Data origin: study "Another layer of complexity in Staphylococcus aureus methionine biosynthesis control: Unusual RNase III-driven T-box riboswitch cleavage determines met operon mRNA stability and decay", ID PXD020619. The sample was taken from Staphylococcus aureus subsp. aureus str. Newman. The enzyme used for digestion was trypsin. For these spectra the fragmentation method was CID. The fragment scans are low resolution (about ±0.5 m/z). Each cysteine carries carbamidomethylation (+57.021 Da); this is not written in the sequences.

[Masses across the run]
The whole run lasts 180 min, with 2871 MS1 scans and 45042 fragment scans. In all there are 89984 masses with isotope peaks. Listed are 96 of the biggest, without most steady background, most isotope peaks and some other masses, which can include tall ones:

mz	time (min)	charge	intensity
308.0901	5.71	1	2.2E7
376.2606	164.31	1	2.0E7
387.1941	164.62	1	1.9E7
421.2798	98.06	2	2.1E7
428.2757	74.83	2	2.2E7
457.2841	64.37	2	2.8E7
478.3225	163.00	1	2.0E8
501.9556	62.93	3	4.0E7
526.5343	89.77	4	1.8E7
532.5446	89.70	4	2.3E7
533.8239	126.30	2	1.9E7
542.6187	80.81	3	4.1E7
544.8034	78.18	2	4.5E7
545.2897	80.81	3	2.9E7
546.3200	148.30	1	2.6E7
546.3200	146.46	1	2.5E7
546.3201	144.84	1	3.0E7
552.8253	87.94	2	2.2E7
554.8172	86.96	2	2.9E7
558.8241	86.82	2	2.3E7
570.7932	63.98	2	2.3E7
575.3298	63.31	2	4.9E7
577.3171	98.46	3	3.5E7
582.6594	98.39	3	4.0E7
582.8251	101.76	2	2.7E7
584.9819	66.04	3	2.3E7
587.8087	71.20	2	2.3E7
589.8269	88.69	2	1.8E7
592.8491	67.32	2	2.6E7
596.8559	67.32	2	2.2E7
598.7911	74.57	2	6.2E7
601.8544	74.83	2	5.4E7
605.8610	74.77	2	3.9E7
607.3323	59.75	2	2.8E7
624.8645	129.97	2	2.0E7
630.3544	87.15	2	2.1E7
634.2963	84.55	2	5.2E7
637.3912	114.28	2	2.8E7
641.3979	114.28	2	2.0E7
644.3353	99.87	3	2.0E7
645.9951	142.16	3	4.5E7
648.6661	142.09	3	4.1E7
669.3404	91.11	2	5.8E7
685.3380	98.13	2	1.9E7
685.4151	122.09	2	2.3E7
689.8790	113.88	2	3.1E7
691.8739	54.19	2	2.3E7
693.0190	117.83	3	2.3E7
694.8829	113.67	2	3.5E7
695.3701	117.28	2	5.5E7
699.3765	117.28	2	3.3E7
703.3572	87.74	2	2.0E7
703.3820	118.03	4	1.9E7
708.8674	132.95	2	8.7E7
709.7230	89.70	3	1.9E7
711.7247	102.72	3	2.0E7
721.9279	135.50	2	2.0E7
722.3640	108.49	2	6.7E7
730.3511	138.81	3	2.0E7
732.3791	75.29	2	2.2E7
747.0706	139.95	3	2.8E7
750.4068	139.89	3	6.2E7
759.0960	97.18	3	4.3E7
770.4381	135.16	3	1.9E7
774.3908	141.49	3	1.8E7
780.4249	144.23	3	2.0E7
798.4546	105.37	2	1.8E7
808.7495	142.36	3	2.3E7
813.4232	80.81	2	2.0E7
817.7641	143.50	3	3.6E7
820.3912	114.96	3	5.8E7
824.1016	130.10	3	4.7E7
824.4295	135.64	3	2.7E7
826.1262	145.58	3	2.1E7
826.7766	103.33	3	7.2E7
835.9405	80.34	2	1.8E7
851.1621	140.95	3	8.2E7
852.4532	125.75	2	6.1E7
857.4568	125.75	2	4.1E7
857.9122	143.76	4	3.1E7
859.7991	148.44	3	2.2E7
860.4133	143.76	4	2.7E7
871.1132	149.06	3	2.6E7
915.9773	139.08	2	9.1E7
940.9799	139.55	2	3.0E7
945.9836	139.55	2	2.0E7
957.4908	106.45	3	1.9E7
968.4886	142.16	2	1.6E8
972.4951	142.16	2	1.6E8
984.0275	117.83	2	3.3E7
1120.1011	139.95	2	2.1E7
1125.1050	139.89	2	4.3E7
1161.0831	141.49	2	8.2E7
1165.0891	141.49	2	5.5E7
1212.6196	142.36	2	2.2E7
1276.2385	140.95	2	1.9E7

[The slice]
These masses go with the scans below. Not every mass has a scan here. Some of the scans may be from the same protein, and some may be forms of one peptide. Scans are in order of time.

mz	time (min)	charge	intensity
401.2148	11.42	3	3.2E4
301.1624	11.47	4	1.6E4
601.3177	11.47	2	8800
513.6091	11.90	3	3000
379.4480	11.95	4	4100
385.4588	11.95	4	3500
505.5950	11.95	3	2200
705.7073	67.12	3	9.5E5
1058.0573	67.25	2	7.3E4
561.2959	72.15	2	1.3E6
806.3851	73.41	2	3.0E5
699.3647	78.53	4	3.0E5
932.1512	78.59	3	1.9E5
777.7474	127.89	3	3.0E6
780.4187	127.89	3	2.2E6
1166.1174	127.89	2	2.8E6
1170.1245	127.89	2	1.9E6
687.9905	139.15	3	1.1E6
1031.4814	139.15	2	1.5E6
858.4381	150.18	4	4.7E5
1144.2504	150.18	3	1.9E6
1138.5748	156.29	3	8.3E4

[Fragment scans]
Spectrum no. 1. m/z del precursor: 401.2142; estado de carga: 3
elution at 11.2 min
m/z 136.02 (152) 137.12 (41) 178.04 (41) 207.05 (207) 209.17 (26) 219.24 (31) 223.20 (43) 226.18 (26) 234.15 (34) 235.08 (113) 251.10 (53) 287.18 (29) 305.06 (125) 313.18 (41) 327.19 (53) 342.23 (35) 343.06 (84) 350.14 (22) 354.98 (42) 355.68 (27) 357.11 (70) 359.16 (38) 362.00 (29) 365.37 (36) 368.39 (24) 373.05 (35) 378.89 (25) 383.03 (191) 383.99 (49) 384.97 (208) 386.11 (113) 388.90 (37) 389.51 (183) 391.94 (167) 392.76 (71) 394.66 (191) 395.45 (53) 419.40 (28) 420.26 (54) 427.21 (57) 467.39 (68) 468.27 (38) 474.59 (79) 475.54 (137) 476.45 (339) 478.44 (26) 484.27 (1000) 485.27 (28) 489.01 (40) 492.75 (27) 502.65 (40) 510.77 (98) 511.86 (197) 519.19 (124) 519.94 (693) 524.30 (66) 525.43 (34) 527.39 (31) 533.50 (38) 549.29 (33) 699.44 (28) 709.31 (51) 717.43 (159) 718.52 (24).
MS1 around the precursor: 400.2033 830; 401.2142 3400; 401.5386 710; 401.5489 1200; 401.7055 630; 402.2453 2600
Best match: YANK[Label:13C(6)15N(2)]PAEGHAK[Label:13C(6)15N(2)]
Estimated confidence: almost certain, 99%
From: Large ribosomal subunit protein uL3 (rplC, A6QJ92)
Peak labels:
226.18 y2
549.29 y5
717.43 y7
484.27 y9^2
519.94 y10^2
235.08 b2
391.94 b7^2
510.77 y10-H2O^2
207.05 a2
136.02 Imm-Y
718.52 y7 iso1

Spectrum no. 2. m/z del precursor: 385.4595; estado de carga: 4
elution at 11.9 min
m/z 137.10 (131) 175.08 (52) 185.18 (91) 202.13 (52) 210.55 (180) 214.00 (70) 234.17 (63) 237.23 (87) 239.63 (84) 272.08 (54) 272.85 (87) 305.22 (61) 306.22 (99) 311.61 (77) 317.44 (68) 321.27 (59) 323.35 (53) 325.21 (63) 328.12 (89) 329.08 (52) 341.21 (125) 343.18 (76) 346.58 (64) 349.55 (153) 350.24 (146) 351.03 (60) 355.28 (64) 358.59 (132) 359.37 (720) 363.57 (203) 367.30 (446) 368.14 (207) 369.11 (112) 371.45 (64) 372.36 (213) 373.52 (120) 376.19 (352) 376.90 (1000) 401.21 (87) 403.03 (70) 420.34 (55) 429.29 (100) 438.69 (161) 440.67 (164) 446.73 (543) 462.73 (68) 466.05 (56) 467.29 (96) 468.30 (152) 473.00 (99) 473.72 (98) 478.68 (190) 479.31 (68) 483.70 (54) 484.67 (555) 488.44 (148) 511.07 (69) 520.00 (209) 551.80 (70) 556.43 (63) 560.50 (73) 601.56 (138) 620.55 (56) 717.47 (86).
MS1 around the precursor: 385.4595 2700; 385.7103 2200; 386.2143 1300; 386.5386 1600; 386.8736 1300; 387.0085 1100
Compared with scan 1, this peptide measures about 337.19 Da heavier. Shared peaks include that scan's y7 and y10^2. Moved by the same mass, divided by the ion's charge: scan 1's b7^2 to 560.50 (b10^2 here).
Best match: SNK[Label:13C(6)15N(2)]YANK[Label:13C(6)15N(2)]PAEGHAK[Label:13C(6)15N(2)]
Estimated confidence: almost certain, 99%
From: Large ribosomal subunit protein uL3 (rplC, A6QJ92)
Peak labels:
420.34 y4
717.47 y7
359.37 y7^2
520.00 y10^2
601.56 y11^2
446.73 y12^3
202.13 b2
560.50 b10^2
137.10 y1-H2O
484.67 y9^2 or y13^3

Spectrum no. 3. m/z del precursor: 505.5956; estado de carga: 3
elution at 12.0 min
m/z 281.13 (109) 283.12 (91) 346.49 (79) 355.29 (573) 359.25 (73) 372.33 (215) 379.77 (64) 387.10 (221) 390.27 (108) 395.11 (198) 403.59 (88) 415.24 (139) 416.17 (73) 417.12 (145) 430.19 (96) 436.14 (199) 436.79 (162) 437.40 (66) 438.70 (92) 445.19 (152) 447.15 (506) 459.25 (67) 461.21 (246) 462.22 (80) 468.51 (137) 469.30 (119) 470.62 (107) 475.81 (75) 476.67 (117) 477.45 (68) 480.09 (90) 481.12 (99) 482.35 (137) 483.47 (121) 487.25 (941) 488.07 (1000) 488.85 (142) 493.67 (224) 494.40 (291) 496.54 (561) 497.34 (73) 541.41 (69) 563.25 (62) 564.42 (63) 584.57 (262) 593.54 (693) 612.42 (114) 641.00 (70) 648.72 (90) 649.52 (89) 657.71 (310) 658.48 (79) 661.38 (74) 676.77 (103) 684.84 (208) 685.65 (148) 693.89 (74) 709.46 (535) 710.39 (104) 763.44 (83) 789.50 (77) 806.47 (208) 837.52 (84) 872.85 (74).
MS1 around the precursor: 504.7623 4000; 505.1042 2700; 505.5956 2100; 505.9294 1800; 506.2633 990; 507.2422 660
Best match: SNKYANKPAEGHAK
Estimated confidence: almost certain, 99%
From: Large ribosomal subunit protein uL3 (rplC, A6QJ92)
Peak labels:
355.29 y3
541.41 y5
612.42 y6
709.46 y7
837.52 y8
593.54 y11^2
657.71 y12^2
564.42 b5
806.47 b7
488.07 b9^2
684.84 b13^2
661.38 b6-NH3
789.50 b7-NH3
476.67 y9^2 or y13^3
710.39 y7 iso1

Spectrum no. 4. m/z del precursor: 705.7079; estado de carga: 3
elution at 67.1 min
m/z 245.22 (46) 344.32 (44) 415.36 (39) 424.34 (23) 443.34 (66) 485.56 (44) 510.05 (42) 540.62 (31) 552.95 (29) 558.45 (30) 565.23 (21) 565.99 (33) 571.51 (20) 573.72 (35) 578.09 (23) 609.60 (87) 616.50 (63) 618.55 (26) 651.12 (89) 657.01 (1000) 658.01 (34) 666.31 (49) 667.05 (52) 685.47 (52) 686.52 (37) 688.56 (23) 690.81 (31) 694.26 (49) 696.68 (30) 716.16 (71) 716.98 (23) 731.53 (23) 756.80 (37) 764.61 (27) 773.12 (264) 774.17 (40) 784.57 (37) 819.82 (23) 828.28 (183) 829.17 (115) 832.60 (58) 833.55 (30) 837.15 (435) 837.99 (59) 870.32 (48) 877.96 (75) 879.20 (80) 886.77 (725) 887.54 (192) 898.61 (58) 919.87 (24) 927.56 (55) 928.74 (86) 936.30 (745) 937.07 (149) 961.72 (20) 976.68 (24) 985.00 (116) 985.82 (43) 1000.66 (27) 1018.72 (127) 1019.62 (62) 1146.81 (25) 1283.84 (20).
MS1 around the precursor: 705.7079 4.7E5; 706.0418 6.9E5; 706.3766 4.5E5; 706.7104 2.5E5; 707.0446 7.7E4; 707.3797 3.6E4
Best match: FPVVQNVNAQGETDKEVIK
Estimated confidence: almost certain, 99%
From: Malonyl CoA-acyl carrier protein transacylase (fabD, Q93QD4)
Peak labels:
616.50 y5
731.53 y6
832.60 y7
961.72 y8
1018.72 y9
1146.81 y10
609.60 y11^2
716.16 y13^2
773.12 y14^2
837.15 y15^2
886.77 y16^2
936.30 y17^2
657.01 y18^3
245.22 b2
344.32 b3
443.34 b4
571.51 b5
685.47 b6
784.57 b7
898.61 b8
578.09 b11^2
1283.84 b12
879.20 b16^2
928.74 b17^2
1000.66 y9-H2O
828.28 y15-H2O^2
415.36 a4
651.12 y18-H2O^3 or y18-NH3^3
985.00 b18^2 or y18^2
833.55 y7 iso1
1019.62 y9 iso1

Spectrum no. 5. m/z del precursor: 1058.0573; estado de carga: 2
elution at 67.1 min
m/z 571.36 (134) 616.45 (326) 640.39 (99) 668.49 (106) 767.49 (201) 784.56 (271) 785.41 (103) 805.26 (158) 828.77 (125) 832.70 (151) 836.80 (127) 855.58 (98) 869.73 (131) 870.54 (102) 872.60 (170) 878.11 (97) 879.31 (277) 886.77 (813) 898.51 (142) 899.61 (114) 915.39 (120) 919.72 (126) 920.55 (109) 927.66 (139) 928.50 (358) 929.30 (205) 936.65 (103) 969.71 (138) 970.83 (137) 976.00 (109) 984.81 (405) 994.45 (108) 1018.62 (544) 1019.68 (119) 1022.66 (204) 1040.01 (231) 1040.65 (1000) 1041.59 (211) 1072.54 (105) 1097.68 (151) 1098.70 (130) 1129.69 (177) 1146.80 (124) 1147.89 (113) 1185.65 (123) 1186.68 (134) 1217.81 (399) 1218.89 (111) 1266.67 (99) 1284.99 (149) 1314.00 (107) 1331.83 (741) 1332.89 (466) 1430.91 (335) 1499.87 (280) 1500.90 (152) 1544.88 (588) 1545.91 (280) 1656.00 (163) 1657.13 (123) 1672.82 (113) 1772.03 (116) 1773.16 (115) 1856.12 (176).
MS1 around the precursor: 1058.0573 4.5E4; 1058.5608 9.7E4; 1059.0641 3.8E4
The same neutral mass as scan 4, at another charge and at about the same time. Shared peaks include scan 4's b8, b16^2, b17^2, y5, y7, y9, y10 and y16^2.
Best match: FPVVQNVNAQGETDKEVIK
Estimated confidence: almost certain, 99%
From: Malonyl CoA-acyl carrier protein transacylase (fabD, Q93QD4)
Peak labels:
616.45 y5
832.70 y7
1018.62 y9
1146.80 y10
1217.81 y11
1331.83 y12
1430.91 y13
1544.88 y14
1772.03 y16
886.77 y16^2
984.81 y18^2
571.36 b5
784.56 b7
898.51 b8
969.71 b9
1097.68 b10
1499.87 b14
879.31 b16^2
1856.12 b17
928.50 b17^2
1129.69 y10-NH3
1656.00 y15-NH3
668.49 b6-NH3
767.49 b7-NH3
1266.67 b12-NH3
785.41 b7 iso1
1019.68 y9 iso1
1098.70 b10 iso1
1147.89 y10 iso1
1218.89 y11 iso1
1332.89 y12 iso1
1500.90 b14 iso1
1545.91 y14 iso1
1657.13 y15-NH3 iso1
1773.16 y16 iso1

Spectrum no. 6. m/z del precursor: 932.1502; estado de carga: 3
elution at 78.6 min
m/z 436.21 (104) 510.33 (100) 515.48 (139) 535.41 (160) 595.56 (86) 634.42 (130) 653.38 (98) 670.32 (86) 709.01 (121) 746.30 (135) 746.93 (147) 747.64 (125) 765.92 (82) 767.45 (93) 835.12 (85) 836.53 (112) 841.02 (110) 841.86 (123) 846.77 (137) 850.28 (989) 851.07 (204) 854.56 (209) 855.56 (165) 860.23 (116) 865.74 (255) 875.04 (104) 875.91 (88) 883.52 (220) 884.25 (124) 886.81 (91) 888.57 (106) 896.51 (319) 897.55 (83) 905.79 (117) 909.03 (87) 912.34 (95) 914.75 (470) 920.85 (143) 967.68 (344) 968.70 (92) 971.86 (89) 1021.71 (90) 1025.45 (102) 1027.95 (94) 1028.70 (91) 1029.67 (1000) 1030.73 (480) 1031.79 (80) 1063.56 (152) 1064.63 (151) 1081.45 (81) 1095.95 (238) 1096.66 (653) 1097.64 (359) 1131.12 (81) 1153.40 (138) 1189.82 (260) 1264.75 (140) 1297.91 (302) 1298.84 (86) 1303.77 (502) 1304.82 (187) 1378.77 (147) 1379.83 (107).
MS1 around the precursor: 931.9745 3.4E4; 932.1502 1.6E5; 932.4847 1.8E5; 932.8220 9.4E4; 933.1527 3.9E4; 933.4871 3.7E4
Best match: SLSSDDK[Label:13C(6)15N(2)]IIEPANINCPGQIVVSGHK[Label:13C(6)15N(2)]
Estimated confidence: almost certain, 99%
From: Malonyl CoA-acyl carrier protein transacylase (fabD, Q93QD4)
Peak labels:
436.21 y4
535.41 y5
634.42 y6
747.64 y7
1029.67 y10
515.48 y10^2
1189.82 y11
595.56 y11^2
1303.77 y12
709.01 y13^2
765.92 y14^2
850.28 y16^2
914.75 y17^2
1027.95 y19^2
1095.95 y20^2
1153.40 y21^2
1297.91 y24^2
854.56 b8
967.68 b9
1096.66 b10
1264.75 b12
1378.77 b13
883.52 b16^2
1081.45 b20^2
836.53 b8-H2O or y23^3
968.70 b9 iso1
1030.73 y10 iso1
1097.64 b10 iso1
1304.82 y12 iso1
1379.83 b13 iso1

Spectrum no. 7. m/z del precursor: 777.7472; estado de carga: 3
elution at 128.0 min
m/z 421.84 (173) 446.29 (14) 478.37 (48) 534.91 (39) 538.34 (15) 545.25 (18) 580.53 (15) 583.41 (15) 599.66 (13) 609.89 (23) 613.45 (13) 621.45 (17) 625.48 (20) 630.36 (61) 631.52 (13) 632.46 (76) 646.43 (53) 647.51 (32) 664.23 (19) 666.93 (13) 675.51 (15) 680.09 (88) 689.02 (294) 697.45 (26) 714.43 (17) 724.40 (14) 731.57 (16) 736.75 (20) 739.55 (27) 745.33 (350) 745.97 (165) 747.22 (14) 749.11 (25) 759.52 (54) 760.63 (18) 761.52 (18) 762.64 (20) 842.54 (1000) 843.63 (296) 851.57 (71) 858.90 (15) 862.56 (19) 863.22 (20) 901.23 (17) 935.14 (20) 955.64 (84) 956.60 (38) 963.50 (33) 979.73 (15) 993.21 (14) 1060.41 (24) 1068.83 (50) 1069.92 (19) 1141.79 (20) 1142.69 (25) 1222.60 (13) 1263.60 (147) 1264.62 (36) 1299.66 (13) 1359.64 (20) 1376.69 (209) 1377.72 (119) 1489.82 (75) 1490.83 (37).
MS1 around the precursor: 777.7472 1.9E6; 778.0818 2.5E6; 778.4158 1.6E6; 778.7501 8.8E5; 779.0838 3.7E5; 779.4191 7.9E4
Best match: IGMTQVFGENGELIPVTVVEAK
Estimated confidence: almost certain, 99%
From: Large ribosomal subunit protein uL3 (rplC, A6QJ92)
Peak labels:
646.43 y6
842.54 y8
421.84 y8^2
955.64 y9
478.37 y9^2
1068.83 y10
534.91 y10^2
851.57 y16^2
630.36 b6
963.50 b9
1263.60 b12
632.46 b12^2
1376.69 b13
689.02 b13^2
1489.82 b14
745.33 b14^2
759.52 b7-H2O
680.09 b13-H2O^2
631.52 b6 iso1
760.63 b7-H2O iso1
956.60 y9 iso1
1069.92 y10 iso1
1264.62 b12 iso1
1377.72 b13 iso1
1490.83 b14 iso1

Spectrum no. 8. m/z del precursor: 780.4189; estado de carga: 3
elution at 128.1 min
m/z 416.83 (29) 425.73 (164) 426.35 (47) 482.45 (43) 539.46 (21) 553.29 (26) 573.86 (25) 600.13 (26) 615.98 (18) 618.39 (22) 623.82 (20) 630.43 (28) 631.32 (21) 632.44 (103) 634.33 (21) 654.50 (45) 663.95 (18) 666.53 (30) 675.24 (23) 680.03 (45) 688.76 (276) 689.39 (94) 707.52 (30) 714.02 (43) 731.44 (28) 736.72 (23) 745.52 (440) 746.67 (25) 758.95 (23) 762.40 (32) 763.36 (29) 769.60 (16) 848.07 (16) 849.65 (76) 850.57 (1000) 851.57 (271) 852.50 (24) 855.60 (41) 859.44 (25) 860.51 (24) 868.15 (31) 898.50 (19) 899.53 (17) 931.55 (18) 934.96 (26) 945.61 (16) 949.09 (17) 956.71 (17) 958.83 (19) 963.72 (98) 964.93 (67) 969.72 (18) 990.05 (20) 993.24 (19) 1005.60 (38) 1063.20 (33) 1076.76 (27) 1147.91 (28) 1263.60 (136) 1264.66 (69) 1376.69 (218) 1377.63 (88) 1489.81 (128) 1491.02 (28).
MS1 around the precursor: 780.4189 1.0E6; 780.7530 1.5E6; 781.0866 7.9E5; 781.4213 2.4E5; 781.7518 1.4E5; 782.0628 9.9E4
Against scan 7, this peptide measures about 8.02 Da heavier. The peaks in common include that scan's b6, b12, b13, b14 and b14^2. Moved by the same mass, divided by the ion's charge: that scan's y6 to 654.50, y8 to 850.57, y8^2 to 425.73, y9 to 963.72, y10 to 1076.76.
Best match: IGMTQVFGENGELIPVTVVEAK[Label:13C(6)15N(2)]
Estimated confidence: highly likely, 90%
From: Large ribosomal subunit protein uL3 (rplC, A6QJ92)
Peak labels:
553.29 y5
654.50 y6
850.57 y8
425.73 y8^2
963.72 y9
1076.76 y10
855.60 y16^2
630.43 b6
1263.60 b12
1376.69 b13
1489.81 b14
745.52 b14^2
688.76 b13^2 or y13^2
851.57 y8 iso1
1264.66 b12 iso1
1377.63 b13 iso1

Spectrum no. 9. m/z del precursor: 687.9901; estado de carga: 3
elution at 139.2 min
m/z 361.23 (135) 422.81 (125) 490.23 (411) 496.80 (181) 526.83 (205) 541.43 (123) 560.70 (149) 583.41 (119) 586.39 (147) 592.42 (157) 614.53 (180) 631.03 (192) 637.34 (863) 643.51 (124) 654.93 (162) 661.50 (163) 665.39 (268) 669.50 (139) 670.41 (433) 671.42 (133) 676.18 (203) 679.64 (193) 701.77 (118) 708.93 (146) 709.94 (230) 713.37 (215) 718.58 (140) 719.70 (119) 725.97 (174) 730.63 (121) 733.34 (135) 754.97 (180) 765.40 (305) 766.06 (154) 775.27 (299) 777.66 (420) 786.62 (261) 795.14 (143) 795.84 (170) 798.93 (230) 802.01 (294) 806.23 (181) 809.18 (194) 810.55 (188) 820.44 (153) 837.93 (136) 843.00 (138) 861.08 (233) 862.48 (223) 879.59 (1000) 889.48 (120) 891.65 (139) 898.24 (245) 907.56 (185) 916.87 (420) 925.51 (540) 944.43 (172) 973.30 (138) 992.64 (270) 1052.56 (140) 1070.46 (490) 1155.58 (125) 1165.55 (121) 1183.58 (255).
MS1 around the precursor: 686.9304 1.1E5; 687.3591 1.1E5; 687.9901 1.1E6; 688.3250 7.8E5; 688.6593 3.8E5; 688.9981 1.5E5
Best match: VIEEDFSSYINQFEWR
Estimated confidence: almost certain, 99%
From: Malonyl CoA-acyl carrier protein transacylase (fabD, Q93QD4)
Peak labels:
361.23 y2
490.23 y3
637.34 y4
765.40 y5
879.59 y6
992.64 y7
496.80 y7^2
1155.58 y8
665.39 y10^2
861.08 y13^2
925.51 y14^2
586.39 b5
733.34 b6
820.44 b7
1070.46 b9
1183.58 b10
592.42 b10^2
713.37 b12^2
944.43 b15^2
1165.55 b10-H2O
583.41 b10-H2O^2

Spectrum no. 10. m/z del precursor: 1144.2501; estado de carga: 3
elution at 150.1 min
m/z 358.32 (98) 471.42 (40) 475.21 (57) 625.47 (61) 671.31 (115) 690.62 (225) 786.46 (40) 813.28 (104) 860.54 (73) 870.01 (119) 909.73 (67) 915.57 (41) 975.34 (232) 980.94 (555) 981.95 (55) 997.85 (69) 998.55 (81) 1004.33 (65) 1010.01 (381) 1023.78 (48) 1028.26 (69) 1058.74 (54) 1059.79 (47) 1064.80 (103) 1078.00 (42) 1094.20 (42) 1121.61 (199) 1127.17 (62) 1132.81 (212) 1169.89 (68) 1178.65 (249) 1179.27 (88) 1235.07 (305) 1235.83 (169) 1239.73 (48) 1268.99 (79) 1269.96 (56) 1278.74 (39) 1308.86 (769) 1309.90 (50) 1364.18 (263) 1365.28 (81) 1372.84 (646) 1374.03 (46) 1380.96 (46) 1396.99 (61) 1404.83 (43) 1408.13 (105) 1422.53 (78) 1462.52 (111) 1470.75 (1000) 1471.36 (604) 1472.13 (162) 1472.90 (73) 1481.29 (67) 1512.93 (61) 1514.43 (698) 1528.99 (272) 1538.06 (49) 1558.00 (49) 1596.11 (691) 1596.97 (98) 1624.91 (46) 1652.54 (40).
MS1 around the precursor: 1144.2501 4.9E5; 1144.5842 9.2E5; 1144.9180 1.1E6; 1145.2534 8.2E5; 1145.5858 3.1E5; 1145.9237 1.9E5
Best match: QLYSPVQFINSTEWLIDQGVDHFIEIGPGK
Estimated confidence: highly likely, 90%
From: Malonyl CoA-acyl carrier protein transacylase (fabD, Q93QD4)
Peak labels:
358.32 y4
471.42 y5
860.54 y8
1624.91 y15
813.28 y15^2
1235.07 y22^2
1470.75 y26^2
980.94 y26^3
1010.01 y27^3
475.21 b4-NH3
671.31 b6-NH3

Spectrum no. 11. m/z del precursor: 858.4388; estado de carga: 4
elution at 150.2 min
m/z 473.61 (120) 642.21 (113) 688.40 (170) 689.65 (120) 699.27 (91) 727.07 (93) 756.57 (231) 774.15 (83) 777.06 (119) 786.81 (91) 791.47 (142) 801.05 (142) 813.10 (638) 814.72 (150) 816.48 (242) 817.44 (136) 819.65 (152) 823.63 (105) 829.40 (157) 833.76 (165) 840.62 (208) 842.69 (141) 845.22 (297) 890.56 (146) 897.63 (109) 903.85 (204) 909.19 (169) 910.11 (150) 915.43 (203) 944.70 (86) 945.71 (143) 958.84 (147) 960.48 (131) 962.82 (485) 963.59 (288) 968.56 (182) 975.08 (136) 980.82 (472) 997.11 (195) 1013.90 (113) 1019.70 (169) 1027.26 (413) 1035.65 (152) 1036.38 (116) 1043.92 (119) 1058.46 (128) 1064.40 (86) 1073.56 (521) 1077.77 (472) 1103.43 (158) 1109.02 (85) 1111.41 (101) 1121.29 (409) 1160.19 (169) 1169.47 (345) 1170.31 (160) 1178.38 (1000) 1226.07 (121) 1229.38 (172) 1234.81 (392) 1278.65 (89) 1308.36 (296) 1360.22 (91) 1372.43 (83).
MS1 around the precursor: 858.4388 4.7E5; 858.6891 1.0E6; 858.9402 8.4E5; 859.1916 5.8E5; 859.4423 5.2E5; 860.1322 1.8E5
Same neutral mass as scan 10, at another charge and at about the same time. Recurring here: that scan's y15^2, y22^2 and y26^3.
Best match: QLYSPVQFINSTEWLIDQGVDHFIEIGPGK
Estimated confidence: highly likely, 90%
From: Malonyl CoA-acyl carrier protein transacylase (fabD, Q93QD4)
Peak labels:
756.57 y14^2
813.10 y15^2
962.82 y17^2
1027.26 y18^2
1077.77 y19^2
1121.29 y20^2
1178.38 y21^2
1234.81 y22^2
1308.36 y23^2
1372.43 y24^2
915.43 y24^3
980.82 y26^3
688.40 b6
816.48 b7
960.48 b16^2
1160.19 b20^2
817.44 b7 iso1

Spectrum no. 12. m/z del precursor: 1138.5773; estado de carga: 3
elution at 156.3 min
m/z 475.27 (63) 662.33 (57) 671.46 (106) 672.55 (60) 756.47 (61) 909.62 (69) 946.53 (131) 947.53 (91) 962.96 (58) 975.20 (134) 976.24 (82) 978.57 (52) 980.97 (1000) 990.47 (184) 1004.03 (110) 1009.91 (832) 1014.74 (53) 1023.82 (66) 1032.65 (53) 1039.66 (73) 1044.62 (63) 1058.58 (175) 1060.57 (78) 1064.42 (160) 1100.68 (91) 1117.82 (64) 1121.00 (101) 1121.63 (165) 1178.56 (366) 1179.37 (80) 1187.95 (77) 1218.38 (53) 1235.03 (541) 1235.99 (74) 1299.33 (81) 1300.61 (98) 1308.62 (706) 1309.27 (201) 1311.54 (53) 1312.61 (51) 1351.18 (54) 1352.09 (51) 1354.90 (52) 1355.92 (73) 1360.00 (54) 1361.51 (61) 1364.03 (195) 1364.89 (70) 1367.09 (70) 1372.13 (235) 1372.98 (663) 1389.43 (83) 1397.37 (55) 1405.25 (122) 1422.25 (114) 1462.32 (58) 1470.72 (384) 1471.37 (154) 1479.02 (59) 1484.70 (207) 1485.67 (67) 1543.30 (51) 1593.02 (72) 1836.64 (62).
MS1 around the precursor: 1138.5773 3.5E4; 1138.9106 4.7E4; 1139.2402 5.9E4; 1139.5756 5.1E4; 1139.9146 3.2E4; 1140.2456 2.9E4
Compared with scan 11, this peptide measures about 17.02 Da lighter. Recurring here: that scan's y14^2, y20^2, y21^2, y22^2, y23^2, y24^2 and y26^3. Shifted by that mass: that scan's b6 to 671.46.
Best match: [Gln->pyro-Glu]-QLYSPVQFINSTEWLIDQGVDHFIEIGPGK
Estimated confidence: highly likely, 90%
From: Malonyl CoA-acyl carrier protein transacylase (fabD, Q93QD4)
Peak labels:
756.47 y14^2
1121.00 y20^2
1178.56 y21^2
1235.03 y22^2
1308.62 y23^2
1372.13 y24^2
1470.72 y26^2
980.97 y26^3
475.27 b4
671.46 b6
946.53 b8
1361.51 b12
1351.18 b23^2
1299.33 y23-H2O^2
1009.91 b17^2 or y27^3
672.55 b6 iso1
947.53 b8 iso1

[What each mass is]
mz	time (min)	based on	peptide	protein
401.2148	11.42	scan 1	YANK[Label:13C(6)15N(2)]PAEGHAK[Label:13C(6)15N(2)]	rplC
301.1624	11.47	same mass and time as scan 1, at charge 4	YANK[Label:13C(6)15N(2)]PAEGHAK[Label:13C(6)15N(2)]	rplC
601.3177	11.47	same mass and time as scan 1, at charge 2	YANK[Label:13C(6)15N(2)]PAEGHAK[Label:13C(6)15N(2)]	rplC
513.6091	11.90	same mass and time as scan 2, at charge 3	SNK[Label:13C(6)15N(2)]YANK[Label:13C(6)15N(2)]PAEGHAK[Label:13C(6)15N(2)]	rplC
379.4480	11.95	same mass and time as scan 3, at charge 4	SNKYANKPAEGHAK	rplC
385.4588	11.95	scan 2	SNK[Label:13C(6)15N(2)]YANK[Label:13C(6)15N(2)]PAEGHAK[Label:13C(6)15N(2)]	rplC
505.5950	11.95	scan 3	SNKYANKPAEGHAK	rplC
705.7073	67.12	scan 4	FPVVQNVNAQGETDKEVIK	fabD
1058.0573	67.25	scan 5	FPVVQNVNAQGETDKEVIK	fabD
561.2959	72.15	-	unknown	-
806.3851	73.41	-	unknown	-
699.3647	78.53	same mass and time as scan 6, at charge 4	SLSSDDK[Label:13C(6)15N(2)]IIEPANINCPGQIVVSGHK[Label:13C(6)15N(2)]	fabD
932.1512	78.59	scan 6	SLSSDDK[Label:13C(6)15N(2)]IIEPANINCPGQIVVSGHK[Label:13C(6)15N(2)]	fabD
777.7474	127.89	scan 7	IGMTQVFGENGELIPVTVVEAK	rplC
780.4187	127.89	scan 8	IGMTQVFGENGELIPVTVVEAK[Label:13C(6)15N(2)]	rplC
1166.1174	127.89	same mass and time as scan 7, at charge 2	IGMTQVFGENGELIPVTVVEAK	rplC
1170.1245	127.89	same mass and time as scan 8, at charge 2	IGMTQVFGENGELIPVTVVEAK[Label:13C(6)15N(2)]	rplC
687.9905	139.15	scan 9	VIEEDFSSYINQFEWR	fabD
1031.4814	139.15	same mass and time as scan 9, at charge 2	VIEEDFSSYINQFEWR	fabD
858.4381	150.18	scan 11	QLYSPVQFINSTEWLIDQGVDHFIEIGPGK	fabD
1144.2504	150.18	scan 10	QLYSPVQFINSTEWLIDQGVDHFIEIGPGK	fabD
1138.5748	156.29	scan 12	[Gln->pyro-Glu]-QLYSPVQFINSTEWLIDQGVDHFIEIGPGK	fabD

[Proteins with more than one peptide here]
- Scans 1, 2, 3, 7 and 8: 3 peptides of Large ribosomal subunit protein uL3 (rplC, A6QJ92). These scans cover residues 10-31 and 65-78 of its 220 residues.
- Scans 4, 5, 6, 9, 10, 11 and 12: 4 peptides of Malonyl CoA-acyl carrier protein transacylase (fabD, Q93QD4). These scans cover residues 146-171, 205-220, 224-242 and 248-277 of its 308 residues.